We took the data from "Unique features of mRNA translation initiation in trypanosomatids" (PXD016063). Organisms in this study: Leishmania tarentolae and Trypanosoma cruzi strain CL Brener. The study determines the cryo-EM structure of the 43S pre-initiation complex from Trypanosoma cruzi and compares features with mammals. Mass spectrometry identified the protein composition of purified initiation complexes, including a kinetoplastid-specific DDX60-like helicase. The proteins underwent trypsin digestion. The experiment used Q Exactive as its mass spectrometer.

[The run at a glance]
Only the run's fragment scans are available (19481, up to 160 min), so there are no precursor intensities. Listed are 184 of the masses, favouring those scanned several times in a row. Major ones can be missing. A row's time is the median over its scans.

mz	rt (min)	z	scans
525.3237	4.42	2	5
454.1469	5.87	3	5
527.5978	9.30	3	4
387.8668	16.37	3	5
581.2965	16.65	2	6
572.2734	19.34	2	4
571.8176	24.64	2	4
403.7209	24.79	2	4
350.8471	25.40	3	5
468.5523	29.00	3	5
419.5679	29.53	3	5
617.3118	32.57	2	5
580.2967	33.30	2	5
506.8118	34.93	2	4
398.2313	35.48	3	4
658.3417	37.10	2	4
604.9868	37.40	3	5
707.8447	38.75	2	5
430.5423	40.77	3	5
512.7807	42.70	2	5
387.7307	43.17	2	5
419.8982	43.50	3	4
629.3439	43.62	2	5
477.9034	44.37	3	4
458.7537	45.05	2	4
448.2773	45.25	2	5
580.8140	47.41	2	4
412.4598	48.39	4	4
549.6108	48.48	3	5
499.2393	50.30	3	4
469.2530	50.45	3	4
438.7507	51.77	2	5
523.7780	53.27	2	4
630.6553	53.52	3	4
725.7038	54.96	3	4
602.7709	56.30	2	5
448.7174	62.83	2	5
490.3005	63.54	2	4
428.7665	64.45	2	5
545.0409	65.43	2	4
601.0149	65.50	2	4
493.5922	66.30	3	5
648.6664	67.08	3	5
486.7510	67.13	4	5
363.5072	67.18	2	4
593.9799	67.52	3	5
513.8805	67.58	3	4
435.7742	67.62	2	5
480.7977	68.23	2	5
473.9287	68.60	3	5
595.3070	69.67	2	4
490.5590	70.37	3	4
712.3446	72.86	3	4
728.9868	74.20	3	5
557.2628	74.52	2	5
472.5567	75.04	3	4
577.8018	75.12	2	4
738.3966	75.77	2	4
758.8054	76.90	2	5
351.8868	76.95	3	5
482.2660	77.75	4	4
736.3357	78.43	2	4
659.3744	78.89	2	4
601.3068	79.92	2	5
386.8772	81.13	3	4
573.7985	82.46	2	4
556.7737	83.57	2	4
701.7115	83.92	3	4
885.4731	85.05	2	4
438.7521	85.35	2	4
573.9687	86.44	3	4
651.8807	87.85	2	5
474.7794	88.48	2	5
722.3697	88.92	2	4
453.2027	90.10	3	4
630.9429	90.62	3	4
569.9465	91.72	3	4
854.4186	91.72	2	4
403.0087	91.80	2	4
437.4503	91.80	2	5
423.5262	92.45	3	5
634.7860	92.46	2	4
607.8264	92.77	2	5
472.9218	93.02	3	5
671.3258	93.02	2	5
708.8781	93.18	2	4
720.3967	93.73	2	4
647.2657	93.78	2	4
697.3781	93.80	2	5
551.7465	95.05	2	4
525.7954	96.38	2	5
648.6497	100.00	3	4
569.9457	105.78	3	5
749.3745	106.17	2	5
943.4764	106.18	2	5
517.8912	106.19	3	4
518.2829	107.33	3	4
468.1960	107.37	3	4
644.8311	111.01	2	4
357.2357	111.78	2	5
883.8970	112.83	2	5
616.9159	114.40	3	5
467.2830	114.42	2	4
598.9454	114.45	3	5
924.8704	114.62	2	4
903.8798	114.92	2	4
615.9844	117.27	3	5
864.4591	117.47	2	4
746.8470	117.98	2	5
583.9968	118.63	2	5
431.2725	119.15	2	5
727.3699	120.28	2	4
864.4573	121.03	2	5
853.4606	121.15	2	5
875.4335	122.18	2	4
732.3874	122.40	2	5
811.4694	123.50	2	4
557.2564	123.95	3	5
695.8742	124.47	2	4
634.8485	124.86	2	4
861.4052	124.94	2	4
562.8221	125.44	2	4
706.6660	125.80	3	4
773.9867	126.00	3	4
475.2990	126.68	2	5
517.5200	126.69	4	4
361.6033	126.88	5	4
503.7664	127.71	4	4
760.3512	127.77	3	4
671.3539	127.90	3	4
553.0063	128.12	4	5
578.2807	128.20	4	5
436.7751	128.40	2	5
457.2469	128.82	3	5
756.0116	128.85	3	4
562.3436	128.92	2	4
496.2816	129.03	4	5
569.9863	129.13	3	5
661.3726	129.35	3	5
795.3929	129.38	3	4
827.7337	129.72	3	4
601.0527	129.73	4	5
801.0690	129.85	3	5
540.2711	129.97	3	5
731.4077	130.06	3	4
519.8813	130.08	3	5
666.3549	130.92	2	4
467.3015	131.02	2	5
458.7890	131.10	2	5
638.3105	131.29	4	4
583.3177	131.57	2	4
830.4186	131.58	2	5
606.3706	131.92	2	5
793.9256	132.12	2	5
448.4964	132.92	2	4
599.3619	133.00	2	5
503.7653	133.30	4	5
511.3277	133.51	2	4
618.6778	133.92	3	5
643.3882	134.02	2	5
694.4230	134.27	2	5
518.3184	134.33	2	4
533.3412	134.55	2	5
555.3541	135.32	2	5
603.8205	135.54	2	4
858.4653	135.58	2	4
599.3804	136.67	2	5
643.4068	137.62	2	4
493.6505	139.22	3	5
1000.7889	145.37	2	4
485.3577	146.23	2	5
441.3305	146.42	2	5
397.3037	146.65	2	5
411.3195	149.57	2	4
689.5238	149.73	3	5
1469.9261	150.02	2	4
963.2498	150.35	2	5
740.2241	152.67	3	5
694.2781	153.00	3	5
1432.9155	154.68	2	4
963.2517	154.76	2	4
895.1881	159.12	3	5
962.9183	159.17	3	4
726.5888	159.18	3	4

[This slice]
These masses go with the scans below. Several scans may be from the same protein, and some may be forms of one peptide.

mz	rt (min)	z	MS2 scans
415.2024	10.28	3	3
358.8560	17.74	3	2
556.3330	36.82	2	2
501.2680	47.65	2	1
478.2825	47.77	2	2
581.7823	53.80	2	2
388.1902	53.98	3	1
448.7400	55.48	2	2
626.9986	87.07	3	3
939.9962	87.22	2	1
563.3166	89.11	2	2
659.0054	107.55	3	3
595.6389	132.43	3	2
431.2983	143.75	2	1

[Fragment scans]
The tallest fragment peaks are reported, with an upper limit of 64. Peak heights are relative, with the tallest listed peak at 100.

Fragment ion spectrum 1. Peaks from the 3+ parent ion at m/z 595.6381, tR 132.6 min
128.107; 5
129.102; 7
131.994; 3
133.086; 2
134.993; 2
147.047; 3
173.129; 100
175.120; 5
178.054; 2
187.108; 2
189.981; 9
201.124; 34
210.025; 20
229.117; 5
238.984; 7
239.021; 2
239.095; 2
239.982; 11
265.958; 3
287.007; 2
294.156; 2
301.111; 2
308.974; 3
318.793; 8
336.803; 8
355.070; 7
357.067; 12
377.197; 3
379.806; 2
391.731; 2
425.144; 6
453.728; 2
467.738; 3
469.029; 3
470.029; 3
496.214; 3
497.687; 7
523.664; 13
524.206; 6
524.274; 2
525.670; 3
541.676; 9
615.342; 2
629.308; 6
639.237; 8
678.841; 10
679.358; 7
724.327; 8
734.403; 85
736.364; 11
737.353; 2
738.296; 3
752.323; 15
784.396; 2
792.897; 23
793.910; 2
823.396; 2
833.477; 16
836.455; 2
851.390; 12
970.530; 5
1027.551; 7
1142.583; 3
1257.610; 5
Assignments:
175.120,y1
377.197,y3
734.403,y6
833.477,y7
970.530,y8
1027.551,y9
1142.583,y10
1257.610,y11
629.308,y11^2
678.841,y12^2
736.364,y13^2
792.897,y14^2
201.124,b2
173.129,a2
229.117,int(LD)
294.156,int(GHV)
425.144,int(DDGH)
Top candidate: TVLDVDDGHVPLFAMR
Match probability: 99%

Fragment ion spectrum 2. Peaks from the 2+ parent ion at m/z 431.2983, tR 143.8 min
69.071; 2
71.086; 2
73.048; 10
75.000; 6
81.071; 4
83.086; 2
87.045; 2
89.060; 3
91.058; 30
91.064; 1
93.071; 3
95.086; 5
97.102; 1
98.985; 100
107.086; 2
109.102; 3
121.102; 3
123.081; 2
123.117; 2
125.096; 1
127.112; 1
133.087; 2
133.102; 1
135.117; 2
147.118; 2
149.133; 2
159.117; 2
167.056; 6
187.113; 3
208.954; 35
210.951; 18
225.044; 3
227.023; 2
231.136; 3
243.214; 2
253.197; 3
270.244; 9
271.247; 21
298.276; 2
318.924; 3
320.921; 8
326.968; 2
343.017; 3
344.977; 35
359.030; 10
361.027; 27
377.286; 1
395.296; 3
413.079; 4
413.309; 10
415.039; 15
Assignments: no assignments
Top candidate: unidentified

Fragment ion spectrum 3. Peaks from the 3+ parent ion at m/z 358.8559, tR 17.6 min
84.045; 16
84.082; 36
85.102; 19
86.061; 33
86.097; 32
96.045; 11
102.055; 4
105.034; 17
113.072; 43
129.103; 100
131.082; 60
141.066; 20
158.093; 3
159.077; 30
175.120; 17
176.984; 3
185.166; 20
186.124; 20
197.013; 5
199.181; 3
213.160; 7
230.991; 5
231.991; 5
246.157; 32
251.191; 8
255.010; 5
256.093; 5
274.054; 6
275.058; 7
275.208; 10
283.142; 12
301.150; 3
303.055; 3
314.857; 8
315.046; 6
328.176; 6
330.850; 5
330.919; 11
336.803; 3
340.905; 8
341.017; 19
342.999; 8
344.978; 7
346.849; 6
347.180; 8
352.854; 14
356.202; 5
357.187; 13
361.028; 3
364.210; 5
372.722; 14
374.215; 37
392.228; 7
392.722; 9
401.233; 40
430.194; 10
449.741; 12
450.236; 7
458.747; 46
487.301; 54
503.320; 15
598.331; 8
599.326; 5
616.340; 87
Assignments:
175.120,y1
246.157,y2
374.215,y3
487.301,y4
616.340,y5
372.722,y6^2
401.233,y7^2
458.747,y8^2
159.077,b2
158.093,y1-17
357.187,y3-17
598.331,y5-18
364.210,y6-17^2
392.228,y7-18^2
392.722,y7-17^2
449.741,y8-18^2
450.236,y8-17^2
141.066,b2-18
256.093,b3-18
131.082,a2
352.854,precursor-18^3
186.124,int(GK)
301.150,int(DGK)
430.194,int(DGKE)
84.045,imm. E-18
84.082,imm. K-17
86.097,imm. L/I
102.055,imm. E
Top candidate: GTDGKELQAR
Match probability: 99%

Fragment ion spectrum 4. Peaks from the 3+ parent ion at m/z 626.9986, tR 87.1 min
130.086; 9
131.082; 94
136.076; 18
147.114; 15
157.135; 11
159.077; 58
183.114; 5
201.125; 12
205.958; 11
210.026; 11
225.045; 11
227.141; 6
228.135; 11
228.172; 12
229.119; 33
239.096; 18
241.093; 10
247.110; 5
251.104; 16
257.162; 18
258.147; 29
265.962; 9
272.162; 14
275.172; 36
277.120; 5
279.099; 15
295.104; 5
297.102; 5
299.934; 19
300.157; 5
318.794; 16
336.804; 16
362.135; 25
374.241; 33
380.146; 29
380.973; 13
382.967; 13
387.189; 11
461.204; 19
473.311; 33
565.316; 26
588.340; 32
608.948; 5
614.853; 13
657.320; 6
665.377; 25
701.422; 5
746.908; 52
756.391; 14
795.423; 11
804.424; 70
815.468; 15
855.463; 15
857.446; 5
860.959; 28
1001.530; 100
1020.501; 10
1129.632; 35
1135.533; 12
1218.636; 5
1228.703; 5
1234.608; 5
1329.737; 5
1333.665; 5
Assignments:
147.114,y1
275.172,y2
374.241,y3
473.311,y4
588.340,y5
701.422,y6
815.468,y7
1001.530,y9
1129.632,y10
565.316,y10^2
1228.703,y11
614.853,y11^2
1329.737,y12
665.377,y12^2
746.908,y13^2
804.424,y14^2
860.959,y15^2
159.077,b2
272.162,b3
387.189,b4
130.086,y1-17
257.162,y2-18
258.147,y2-17
795.423,y14-18^2
131.082,a2
183.114,int(TV-18)
201.125,int(TV)
228.135,int(NI)
228.172,int(VK)
229.119,int(ID)
251.104,int(DY-28)
279.099,int(DY)
300.157,int(AID)
362.135,int(DYT-18)
380.146,int(DYT)
136.076,imm. Y
Top candidate: SAIDYTVKGENIDVVQK
Match probability: 99%

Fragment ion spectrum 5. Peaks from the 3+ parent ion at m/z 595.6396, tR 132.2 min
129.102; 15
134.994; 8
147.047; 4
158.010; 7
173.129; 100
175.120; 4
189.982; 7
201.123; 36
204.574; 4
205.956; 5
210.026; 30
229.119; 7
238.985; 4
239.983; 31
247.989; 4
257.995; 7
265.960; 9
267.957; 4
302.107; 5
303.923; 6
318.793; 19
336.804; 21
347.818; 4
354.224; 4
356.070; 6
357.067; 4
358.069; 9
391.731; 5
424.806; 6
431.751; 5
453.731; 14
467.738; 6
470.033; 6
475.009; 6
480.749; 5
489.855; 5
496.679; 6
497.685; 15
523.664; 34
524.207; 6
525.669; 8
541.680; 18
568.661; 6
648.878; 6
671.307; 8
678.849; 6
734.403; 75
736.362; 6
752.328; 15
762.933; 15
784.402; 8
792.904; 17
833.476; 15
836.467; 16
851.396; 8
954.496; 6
Same precursor as scan 1 and at about the same time. The peaks in common include that scan's b2, y1, y6, y7, y12^2, y13^2 and y14^2.
Assignments:
175.120,y1
734.403,y6
833.476,y7
678.849,y12^2
736.362,y13^2
792.904,y14^2
201.123,b2
784.402,y14-17^2
173.129,a2
Top candidate: TVLDVDDGHVPLFAMR
Match probability: 90%

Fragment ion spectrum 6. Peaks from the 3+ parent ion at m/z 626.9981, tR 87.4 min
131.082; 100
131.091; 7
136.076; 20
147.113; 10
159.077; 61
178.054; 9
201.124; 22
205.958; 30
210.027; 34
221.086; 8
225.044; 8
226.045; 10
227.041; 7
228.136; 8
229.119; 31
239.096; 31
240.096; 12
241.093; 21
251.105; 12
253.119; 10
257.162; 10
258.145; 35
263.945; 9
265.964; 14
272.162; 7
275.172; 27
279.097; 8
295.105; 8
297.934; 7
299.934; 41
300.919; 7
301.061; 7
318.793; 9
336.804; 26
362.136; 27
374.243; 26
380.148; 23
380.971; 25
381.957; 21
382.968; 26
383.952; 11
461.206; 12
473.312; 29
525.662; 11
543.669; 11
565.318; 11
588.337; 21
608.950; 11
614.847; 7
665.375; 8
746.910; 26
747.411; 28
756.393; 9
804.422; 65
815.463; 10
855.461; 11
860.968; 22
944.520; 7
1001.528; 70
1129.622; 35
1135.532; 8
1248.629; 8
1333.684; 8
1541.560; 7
Same precursor as scan 4 and at about the same time. Recurring here: that scan's y9, y10, y10^2, y11^2, y12^2, y13^2, y14^2 and y15^2.
Assignments:
147.113,y1
275.172,y2
374.243,y3
473.312,y4
588.337,y5
815.463,y7
944.520,y8
1001.528,y9
1129.622,y10
565.318,y10^2
614.847,y11^2
665.375,y12^2
746.910,y13^2
804.422,y14^2
860.968,y15^2
159.077,b2
272.162,b3
257.162,y2-18
258.145,y2-17
131.082,a2
201.124,int(TV)
228.136,int(NI)
229.119,int(ID)
251.105,int(DY-28)
279.097,int(DY)
362.136,int(DYT-18)
380.148,int(DYT)
136.076,imm. Y
747.411,y13^2+i
Top candidate: SAIDYTVKGENIDVVQK
Match probability: 99%

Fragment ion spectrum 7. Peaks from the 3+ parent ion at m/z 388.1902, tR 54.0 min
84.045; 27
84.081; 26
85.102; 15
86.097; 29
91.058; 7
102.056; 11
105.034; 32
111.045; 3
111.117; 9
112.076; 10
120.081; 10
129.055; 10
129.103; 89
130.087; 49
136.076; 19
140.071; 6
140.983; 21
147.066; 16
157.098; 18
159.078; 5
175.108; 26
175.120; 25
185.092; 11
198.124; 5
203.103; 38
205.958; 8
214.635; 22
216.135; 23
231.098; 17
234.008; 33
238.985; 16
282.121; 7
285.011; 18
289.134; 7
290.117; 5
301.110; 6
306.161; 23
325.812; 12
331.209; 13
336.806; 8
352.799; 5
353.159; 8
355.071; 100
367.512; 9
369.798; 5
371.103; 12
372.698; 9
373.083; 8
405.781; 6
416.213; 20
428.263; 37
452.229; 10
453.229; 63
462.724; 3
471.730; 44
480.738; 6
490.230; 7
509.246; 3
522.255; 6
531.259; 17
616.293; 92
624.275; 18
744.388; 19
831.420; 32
Assignments:
175.120,y1
306.161,y2
453.229,y3
616.293,y4
744.388,y5
372.698,y5^2
831.420,y6
416.213,y6^2
480.738,y7^2
531.259,y8^2
203.103,b2
289.134,y2-17
471.730,y7-18^2
522.255,y8-18^2
185.092,b2-18
175.108,a2
84.045,imm. E-18
84.081,imm. K-17
102.056,imm. E
120.081,imm. F
136.076,imm. Y
Top candidate: TTESKYFMR
Match probability: 99%
Likely co-fragmented peptide: SGHAVGDIPGVR [z=3] - b3 282.121, y3 331.209, b4 353.159, y4 428.263, b5 452.229, b6 509.246, b7 624.275

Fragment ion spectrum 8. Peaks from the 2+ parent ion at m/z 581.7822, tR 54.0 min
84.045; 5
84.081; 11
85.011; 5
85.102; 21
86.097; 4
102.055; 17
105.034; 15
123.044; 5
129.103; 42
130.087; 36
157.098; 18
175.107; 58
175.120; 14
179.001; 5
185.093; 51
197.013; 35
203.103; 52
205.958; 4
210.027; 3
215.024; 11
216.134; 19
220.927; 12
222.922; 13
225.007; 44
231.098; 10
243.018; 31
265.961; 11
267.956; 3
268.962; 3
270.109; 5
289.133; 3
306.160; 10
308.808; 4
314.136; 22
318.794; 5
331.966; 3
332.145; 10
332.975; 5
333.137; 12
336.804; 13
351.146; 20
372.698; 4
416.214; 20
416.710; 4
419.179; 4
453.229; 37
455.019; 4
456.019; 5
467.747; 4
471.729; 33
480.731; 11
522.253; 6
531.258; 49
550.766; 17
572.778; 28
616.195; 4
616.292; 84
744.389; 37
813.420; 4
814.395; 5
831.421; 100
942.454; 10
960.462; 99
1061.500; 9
Same neutral mass as scan 7, at another charge and at about the same time. Recurring here: that scan's y3, y4, y5, y5^2, y6, y6^2, y7^2 and y8^2.
Assignments:
175.120,y1
306.160,y2
453.229,y3
616.292,y4
744.389,y5
372.698,y5^2
831.421,y6
416.214,y6^2
960.462,y7
480.731,y7^2
531.258,y8^2
203.103,b2
332.145,b3
419.179,b4
289.133,y2-17
814.395,y6-17
942.454,y7-18
471.729,y7-18^2
522.253,y8-18^2
185.093,b2-18
314.136,b3-18
175.107,a2
572.778,precursor-18^2
216.134,int(SK)
231.098,int(TE)
84.045,imm. E-18
84.081,imm. K-17
102.055,imm. E
Top candidate: TTESKYFMR
Match probability: 99%

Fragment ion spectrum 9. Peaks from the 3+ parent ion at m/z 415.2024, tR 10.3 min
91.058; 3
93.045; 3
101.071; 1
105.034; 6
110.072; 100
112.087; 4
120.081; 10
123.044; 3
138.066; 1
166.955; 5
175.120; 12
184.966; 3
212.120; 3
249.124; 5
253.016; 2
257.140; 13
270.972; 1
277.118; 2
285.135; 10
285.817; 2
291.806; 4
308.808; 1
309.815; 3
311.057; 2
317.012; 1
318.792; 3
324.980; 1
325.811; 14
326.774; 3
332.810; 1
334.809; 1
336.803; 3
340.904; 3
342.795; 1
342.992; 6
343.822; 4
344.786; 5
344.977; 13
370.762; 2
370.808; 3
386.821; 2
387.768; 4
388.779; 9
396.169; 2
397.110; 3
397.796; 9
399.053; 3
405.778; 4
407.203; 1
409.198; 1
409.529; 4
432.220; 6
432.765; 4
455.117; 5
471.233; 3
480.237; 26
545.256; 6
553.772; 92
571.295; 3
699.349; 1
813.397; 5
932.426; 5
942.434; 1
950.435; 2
Assignments:
175.120,y1
432.220,y3
480.237,y7^2
553.772,y8^2
285.135,b2
571.295,y4-17
699.349,y5-17
813.397,y6-17
407.203,y6-17^2
942.434,y7-17
471.233,y7-18^2
545.256,y8-17^2
396.169,b3-18
257.140,a2
409.198,precursor-18^3
409.529,precursor-17^3
249.124,int(FE-28)
277.118,int(FE)
101.071,imm. Q
110.072,imm. H
112.087,imm. R-17
120.081,imm. F
Top candidate: HFENQRQER
Match probability: 99%

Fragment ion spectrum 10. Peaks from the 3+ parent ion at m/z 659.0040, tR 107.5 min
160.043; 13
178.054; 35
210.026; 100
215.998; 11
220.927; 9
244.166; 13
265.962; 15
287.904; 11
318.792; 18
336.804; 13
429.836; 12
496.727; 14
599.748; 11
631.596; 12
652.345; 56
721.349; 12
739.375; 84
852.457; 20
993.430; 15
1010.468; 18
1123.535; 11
Assignments:
652.345,y6
739.375,y7
852.457,y8
1010.468,b10
1123.535,b11
721.349,y7-18
993.430,b10-17
496.727,b10-18^2
Top candidate: QLVHDGSSADLLSGSYAVR
Match probability: 60%

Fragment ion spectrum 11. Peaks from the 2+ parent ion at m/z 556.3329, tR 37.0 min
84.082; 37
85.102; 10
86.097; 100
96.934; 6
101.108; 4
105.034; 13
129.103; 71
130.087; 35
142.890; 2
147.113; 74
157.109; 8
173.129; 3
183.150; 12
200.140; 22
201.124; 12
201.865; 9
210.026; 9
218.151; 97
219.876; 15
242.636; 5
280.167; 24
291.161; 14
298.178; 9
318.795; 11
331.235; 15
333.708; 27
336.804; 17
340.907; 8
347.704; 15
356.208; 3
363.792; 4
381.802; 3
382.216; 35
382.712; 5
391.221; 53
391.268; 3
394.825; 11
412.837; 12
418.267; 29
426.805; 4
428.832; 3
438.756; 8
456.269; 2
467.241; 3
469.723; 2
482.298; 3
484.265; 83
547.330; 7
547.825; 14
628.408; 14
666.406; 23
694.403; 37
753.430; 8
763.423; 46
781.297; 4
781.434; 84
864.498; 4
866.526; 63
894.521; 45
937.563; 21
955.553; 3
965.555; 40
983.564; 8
Assignments:
147.113,y1
218.151,y2
331.235,y3
418.267,y4
628.408,y6
955.553,y9
356.208,b3
484.265,b4
291.161,b5^2
694.403,b6
347.704,b6^2
781.434,b7
391.221,b7^2
894.521,b8
965.555,b9
129.103,y1-18
130.087,y1-17
200.140,y2-18
201.124,y2-17
467.241,b4-17
763.423,b7-18
382.216,b7-18^2
438.756,b8-18^2
456.269,a4
666.406,a6
866.526,a8
937.563,a9
547.330,precursor-18^2
547.825,precursor-17^2
280.167,int(PIS-18)
298.178,int(PIS)
482.298,int(PISIA)
84.082,imm. K-17
86.097,imm. L/I
101.108,imm. K
Top candidate: RQAQPISIAK
Match probability: 99%

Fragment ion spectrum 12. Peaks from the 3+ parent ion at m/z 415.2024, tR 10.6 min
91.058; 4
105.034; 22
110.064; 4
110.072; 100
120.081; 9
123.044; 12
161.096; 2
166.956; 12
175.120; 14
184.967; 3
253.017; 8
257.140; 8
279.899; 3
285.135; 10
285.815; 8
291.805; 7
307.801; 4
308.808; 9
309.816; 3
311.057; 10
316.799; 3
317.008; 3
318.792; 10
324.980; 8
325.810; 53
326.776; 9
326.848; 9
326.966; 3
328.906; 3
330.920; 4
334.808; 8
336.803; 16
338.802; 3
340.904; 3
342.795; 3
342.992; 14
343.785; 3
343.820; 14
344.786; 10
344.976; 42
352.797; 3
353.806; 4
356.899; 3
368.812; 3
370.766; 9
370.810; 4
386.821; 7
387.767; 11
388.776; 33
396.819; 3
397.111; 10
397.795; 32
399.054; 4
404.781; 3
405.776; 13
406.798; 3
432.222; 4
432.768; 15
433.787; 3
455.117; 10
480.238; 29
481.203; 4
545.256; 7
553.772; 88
Same precursor as scan 9 and at about the same time. Recurring here: that scan's b2, y1, y3, y7^2 and y8^2.
Assignments:
175.120,y1
432.222,y3
480.238,y7^2
553.772,y8^2
285.135,b2
545.256,y8-17^2
257.140,a2
110.072,imm. H
120.081,imm. F
Top candidate: HFENQRQER
Match probability: 80%

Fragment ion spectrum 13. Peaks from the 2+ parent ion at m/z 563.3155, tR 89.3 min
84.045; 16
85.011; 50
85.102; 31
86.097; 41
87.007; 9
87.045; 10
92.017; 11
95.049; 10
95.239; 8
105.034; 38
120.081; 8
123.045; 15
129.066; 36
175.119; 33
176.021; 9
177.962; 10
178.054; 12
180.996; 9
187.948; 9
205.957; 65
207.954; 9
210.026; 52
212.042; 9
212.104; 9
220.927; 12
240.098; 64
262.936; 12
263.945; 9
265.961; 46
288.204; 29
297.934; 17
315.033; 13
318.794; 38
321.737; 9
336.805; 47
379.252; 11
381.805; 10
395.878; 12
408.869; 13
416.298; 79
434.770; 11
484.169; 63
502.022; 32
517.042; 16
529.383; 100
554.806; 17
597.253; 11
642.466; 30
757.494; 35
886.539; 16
Assignments:
175.119,y1
288.204,y2
416.298,y3
529.383,y4
642.466,y5
321.737,y5^2
757.494,y6
379.252,y6^2
886.539,y7
240.098,b2
484.169,b4
597.253,b5
434.770,y7-18^2
84.045,a1
212.104,a2
554.806,precursor-17^2
86.097,imm. L/I
Top candidate: (pyro)-QQEDIIKLR
Match probability: 99%

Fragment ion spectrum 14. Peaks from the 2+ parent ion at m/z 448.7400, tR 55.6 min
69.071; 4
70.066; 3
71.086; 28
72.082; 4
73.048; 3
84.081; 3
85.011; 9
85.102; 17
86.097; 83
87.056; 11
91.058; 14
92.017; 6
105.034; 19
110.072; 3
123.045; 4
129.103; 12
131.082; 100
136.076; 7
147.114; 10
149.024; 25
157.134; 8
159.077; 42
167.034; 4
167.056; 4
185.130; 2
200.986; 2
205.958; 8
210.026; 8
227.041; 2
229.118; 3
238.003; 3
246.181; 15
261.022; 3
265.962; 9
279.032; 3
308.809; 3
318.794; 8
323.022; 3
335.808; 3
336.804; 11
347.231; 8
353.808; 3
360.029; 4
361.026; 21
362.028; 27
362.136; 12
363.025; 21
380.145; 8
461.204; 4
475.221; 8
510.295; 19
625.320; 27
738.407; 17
Relative to scan 4, the neutral mass is about 982.51 Da lighter. The peaks in common include that scan's b2 and y1. Moved by the same mass: that scan's y12 to 347.231 (y3 here).
Assignments:
147.114,y1
246.181,y2
347.231,y3
510.295,y4
625.320,y5
738.407,y6
159.077,b2
129.103,y1-18
131.082,a2
157.134,int(AI-28)
185.130,int(AI)
229.118,int(ID)
362.136,int(DYT-18)
380.145,int(DYT)
72.082,imm. V
84.081,imm. K-17
86.097,imm. L/I
136.076,imm. Y
Top candidate: SAIDYTVK
Match probability: 99%

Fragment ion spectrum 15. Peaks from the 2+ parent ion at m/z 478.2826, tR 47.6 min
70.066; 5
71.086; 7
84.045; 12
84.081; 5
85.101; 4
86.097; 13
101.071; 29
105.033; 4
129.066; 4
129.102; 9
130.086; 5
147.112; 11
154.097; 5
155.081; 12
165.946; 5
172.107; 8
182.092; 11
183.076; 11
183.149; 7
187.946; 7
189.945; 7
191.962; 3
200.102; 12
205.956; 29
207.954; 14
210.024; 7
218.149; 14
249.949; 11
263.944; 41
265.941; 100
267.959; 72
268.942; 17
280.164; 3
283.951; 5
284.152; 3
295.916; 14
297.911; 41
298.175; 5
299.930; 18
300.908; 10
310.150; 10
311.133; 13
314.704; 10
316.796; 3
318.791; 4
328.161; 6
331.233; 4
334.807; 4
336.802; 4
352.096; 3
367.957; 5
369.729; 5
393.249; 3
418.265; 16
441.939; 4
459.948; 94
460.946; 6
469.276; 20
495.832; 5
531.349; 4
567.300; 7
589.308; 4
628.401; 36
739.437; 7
Relative to scan 11, the neutral mass is about 156.10 Da lighter. The peaks in common include that scan's y1, y2, y3, y4 and y6. Moved by the same mass: that scan's b3 to 200.102 (b2 here), b4 to 328.161 (b3 here).
Assignments:
147.112,y1
218.149,y2
331.233,y3
418.265,y4
531.349,y5
628.401,y6
314.704,y6^2
200.102,b2
328.161,b3
129.102,y1-18
130.086,y1-17
739.437,y7-17
369.729,y7-18^2
182.092,b2-18
183.076,b2-17
310.150,b3-18
311.133,b3-17
101.071,a1
172.107,a2
469.276,precursor-18^2
280.164,int(PIS-18)
298.175,int(PIS)
70.066,imm. P
84.045,imm. Q-17
84.081,imm. K-17
86.097,imm. L/I
Top candidate: QAQPISIAK
Match probability: 99%

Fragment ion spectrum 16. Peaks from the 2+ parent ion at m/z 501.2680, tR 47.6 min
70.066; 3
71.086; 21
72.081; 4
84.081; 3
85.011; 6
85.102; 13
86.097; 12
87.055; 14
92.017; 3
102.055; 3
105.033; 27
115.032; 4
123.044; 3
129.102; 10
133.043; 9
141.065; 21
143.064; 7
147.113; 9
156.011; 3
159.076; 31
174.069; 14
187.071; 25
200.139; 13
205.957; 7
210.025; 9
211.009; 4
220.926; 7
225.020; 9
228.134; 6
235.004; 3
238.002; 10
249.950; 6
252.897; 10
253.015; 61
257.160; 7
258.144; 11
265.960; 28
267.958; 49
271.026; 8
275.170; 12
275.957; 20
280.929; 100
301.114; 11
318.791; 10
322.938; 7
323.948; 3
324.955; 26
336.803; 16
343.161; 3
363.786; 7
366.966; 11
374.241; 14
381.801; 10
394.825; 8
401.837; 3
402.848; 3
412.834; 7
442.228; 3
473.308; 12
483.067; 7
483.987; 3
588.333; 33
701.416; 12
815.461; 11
Relative to scan 6, the neutral mass is about 877.45 Da lighter. Recurring here: that scan's y1, y2, y3, y4, y5 and y7.
Assignments:
147.113,y1
275.170,y2
374.241,y3
473.308,y4
588.333,y5
701.416,y6
815.461,y7
187.071,b2
301.114,b3
129.102,y1-18
257.160,y2-18
258.144,y2-17
159.076,a2
343.161,int(NID)
442.228,int(NIDV)
72.081,imm. V
84.081,imm. K-17
86.097,imm. L/I
87.055,imm. N
102.055,imm. E
Top candidate: GENIDVVQK
Match probability: 99%

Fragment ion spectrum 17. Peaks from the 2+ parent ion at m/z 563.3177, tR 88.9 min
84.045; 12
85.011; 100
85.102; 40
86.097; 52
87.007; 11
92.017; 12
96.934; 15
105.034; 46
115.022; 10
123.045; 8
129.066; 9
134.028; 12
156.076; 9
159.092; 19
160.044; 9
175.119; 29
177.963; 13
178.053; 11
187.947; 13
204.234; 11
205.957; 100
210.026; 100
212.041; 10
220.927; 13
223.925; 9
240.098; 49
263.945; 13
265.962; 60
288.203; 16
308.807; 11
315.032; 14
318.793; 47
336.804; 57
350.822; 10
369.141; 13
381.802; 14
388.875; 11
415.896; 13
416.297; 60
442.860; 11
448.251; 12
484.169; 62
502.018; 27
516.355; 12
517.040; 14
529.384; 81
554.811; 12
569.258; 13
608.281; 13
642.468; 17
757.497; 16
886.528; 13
The same precursor as scan 13 and at about the same time. The peaks in common include that scan's b2, b4, y1, y2, y3, y4, y5 and y6.
Assignments:
175.119,y1
288.203,y2
416.297,y3
529.384,y4
642.468,y5
757.497,y6
240.098,b2
369.141,b3
484.169,b4
84.045,a1
554.811,precursor-17^2
86.097,imm. L/I
Top candidate: (pyro)-QQEDIIKLR
Match probability: 99%

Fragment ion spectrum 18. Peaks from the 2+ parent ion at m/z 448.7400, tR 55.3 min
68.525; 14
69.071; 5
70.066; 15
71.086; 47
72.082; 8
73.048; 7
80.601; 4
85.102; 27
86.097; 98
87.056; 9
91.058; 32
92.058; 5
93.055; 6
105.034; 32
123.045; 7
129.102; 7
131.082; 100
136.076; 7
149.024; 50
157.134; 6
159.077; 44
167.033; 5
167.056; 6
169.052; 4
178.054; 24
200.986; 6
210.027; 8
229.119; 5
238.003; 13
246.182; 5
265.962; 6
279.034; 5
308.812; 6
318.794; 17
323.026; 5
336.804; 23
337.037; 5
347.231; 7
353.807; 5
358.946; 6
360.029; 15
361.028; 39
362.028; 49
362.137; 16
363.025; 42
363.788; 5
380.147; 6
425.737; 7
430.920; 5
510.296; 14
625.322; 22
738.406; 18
The same precursor as scan 14 and at about the same time. Shared peaks include scan 14's b2, y2, y3, y4, y5 and y6.
Assignments:
246.182,y2
347.231,y3
510.296,y4
625.322,y5
738.406,y6
159.077,b2
129.102,y1-18
131.082,a2
362.137,int(DYT-18)
380.147,int(DYT)
72.082,imm. V
86.097,imm. L/I
136.076,imm. Y
Top candidate: SAIDYTVK
Match probability: 99%

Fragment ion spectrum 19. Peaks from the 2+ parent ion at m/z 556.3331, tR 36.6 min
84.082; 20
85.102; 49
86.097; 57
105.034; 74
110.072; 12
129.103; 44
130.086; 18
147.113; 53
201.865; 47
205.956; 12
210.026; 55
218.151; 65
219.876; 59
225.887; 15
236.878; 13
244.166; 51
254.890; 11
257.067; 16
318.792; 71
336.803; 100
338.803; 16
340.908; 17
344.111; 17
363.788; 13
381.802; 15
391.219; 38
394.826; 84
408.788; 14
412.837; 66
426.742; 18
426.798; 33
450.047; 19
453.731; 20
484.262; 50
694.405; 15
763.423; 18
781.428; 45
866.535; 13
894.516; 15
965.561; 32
The same precursor as scan 11 and at about the same time. The peaks in common include that scan's b4, b6, b7, b7^2, b8, b9, y1 and y2.
Assignments:
147.113,y1
218.151,y2
484.262,b4
694.405,b6
781.428,b7
391.219,b7^2
894.516,b8
965.561,b9
129.103,y1-18
130.086,y1-17
763.423,b7-18
84.082,imm. K-17
86.097,imm. L/I
Top candidate: RQAQPISIAK
Match probability: 99%

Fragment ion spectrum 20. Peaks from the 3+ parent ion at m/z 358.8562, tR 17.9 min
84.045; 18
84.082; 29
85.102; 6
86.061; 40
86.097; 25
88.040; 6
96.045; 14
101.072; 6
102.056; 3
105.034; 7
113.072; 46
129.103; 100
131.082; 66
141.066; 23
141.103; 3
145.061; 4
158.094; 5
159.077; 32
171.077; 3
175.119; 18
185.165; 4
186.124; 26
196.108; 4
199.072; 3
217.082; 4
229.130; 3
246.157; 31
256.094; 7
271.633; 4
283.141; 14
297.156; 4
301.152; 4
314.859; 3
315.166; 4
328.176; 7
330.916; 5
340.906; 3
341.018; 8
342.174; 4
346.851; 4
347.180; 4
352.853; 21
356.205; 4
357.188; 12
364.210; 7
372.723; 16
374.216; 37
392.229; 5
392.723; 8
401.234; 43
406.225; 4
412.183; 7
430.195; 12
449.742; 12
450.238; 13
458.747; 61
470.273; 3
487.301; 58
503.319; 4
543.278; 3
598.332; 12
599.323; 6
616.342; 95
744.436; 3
The same precursor as scan 3 and at about the same time. The peaks in common include that scan's y1, y2, y3, y4, y5, y6^2, y7^2 and y8^2.
Assignments:
175.119,y1
246.157,y2
374.216,y3
487.301,y4
616.342,y5
744.436,y6
372.723,y6^2
401.234,y7^2
458.747,y8^2
159.077,b2
158.094,y1-17
229.130,y2-17
356.205,y3-18
357.188,y3-17
470.273,y4-17
598.332,y5-18
599.323,y5-17
364.210,y6-17^2
392.229,y7-18^2
392.723,y7-17^2
449.742,y8-18^2
450.238,y8-17^2
141.066,b2-18
256.094,b3-18
342.174,b7-18^2
131.082,a2
352.853,precursor-18^3
186.124,int(GK)
199.072,int(TD-18)
217.082,int(TD)
297.156,int(GKE-18)
301.152,int(DGK)
315.166,int(GKE)
430.195,int(DGKE)
84.045,imm. E-18
84.082,imm. K-17
86.097,imm. L/I
88.040,imm. D
101.072,imm. Q
102.056,imm. E
Top candidate: GTDGKELQAR
Match probability: 99%

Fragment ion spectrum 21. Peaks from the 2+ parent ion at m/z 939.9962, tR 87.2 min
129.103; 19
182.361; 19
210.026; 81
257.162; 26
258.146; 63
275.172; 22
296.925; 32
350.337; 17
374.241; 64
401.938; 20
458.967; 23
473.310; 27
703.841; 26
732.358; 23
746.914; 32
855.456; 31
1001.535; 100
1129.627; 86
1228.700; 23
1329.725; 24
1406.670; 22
The same neutral mass as scan 4, at another charge and at about the same time. Shared peaks include scan 4's y2, y3, y4, y9, y10, y11, y12 and y13^2.
Assignments:
275.172,y2
374.241,y3
473.310,y4
1001.535,y9
1129.627,y10
1228.700,y11
1329.725,y12
746.914,y13^2
1406.670,b13
703.841,b13^2
129.103,y1-18
257.162,y2-18
258.146,y2-17
732.358,b7-18
Top candidate: SAIDYTVKGENIDVVQK
Match probability: 99%

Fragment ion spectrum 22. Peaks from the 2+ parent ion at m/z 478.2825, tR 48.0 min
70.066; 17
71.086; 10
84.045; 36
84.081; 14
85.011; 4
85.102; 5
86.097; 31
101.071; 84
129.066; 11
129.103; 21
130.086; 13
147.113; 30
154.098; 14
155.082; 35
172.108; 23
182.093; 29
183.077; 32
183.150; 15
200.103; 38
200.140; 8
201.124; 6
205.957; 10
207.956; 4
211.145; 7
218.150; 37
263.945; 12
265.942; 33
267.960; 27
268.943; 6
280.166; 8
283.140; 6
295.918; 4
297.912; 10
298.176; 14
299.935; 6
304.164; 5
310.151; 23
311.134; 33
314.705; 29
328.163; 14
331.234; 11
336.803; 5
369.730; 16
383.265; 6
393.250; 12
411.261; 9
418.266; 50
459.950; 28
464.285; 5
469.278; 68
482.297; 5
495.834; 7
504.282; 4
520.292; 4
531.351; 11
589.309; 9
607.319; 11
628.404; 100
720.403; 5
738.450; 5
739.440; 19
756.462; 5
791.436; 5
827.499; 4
Same precursor as scan 15 and at about the same time. The peaks in common include that scan's b3, y1, y2, y3, y4, y5, y6 and y6^2.
Assignments:
147.113,y1
218.150,y2
331.234,y3
418.266,y4
531.351,y5
628.404,y6
314.705,y6^2
756.462,y7
827.499,y8
200.103,b2
328.163,b3
129.103,y1-18
130.086,y1-17
200.140,y2-18
201.124,y2-17
738.450,y7-18
739.440,y7-17
369.730,y7-18^2
182.093,b2-18
183.077,b2-17
310.151,b3-18
311.134,b3-17
520.292,b5-18
607.319,b6-18
720.403,b7-18
791.436,b8-18
101.071,a1
172.108,a2
469.278,precursor-18^2
183.150,int(PI-28)
211.145,int(PI)
280.166,int(PIS-18)
298.176,int(PIS)
411.261,int(PISI)
482.297,int(PISIA)
70.066,imm. P
84.045,imm. Q-17
84.081,imm. K-17
86.097,imm. L/I
Top candidate: QAQPISIAK
Match probability: 99%

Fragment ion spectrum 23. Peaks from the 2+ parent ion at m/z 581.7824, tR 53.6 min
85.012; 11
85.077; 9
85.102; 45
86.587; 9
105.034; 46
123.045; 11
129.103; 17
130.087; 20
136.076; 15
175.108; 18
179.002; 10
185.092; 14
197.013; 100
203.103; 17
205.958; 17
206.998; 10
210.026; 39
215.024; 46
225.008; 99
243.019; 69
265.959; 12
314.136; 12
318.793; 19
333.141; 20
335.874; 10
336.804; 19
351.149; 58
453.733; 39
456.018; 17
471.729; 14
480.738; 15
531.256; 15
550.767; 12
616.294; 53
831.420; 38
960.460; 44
The same precursor as scan 8 and at about the same time. Shared peaks include scan 8's b2, y4, y6, y7, y7^2 and y8^2.
Assignments:
616.294,y4
831.420,y6
960.460,y7
480.738,y7^2
531.256,y8^2
203.103,b2
471.729,y7-18^2
185.092,b2-18
314.136,b3-18
175.108,a2
136.076,imm. Y
Top candidate: TTESKYFMR
Match probability: 99%

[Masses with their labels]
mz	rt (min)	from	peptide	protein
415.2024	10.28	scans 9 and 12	HFENQRQER	Eukaryotic translation initiation factor 3 (eIF-3) interacting protein, putative (Q4D5W3)
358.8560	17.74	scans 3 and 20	GTDGKELQAR	Eukaryotic translation initiation factor 3 (eIF-3) interacting protein, putative (Q4D5W3)
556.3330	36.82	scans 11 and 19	RQAQPISIAK	Eukaryotic translation initiation factor 3 (eIF-3) interacting protein, putative (Q4D5W3)
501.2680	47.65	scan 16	GENIDVVQK	Eukaryotic translation initiation factor 3 (eIF-3) interacting protein, putative (Q4D5W3)
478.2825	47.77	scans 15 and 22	QAQPISIAK	Eukaryotic translation initiation factor 3 (eIF-3) interacting protein, putative (Q4D5W3)
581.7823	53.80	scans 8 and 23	TTESKYFMR	Eukaryotic translation initiation factor 3 (eIF-3) interacting protein, putative (Q4D5W3)
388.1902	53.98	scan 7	TTESKYFMR	Eukaryotic translation initiation factor 3 (eIF-3) interacting protein, putative (Q4D5W3)
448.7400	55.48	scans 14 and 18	SAIDYTVK	Eukaryotic translation initiation factor 3 (eIF-3) interacting protein, putative (Q4D5W3)
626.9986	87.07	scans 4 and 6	SAIDYTVKGENIDVVQK	Eukaryotic translation initiation factor 3 (eIF-3) interacting protein, putative (Q4D5W3)
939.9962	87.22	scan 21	SAIDYTVKGENIDVVQK	Eukaryotic translation initiation factor 3 (eIF-3) interacting protein, putative (Q4D5W3)
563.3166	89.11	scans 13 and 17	(pyro)-QQEDIIKLR	Eukaryotic translation initiation factor 3 (eIF-3) interacting protein, putative (Q4D5W3)
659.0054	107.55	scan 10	QLVHDGSSADLLSGSYAVR (uncertain)	Eukaryotic translation initiation factor 3 (eIF-3) interacting protein, putative (Q4D5W3), if the peptide is right
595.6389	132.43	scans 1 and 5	TVLDVDDGHVPLFAMR	Eukaryotic translation initiation factor 3 (eIF-3) interacting protein, putative (Q4D5W3)
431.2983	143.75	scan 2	unknown	-

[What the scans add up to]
- Scans 1, 3, 4, 5, 6, 7, 8, 9, 11, 13, 14, 15, 16, 17, 18, 19, 20, 21, 22 and 23: 10 peptides of Eukaryotic translation initiation factor 3 (eIF-3) interacting protein, putative (Tc00.1047053508169.90, Q4D5W3, Trypanosoma cruzi). These scans cover residues 352-361, 369-377, 393-408, 432-448, 453-461 and 471-489 of its 489 residues. Scans 10 and 12 may belong here too.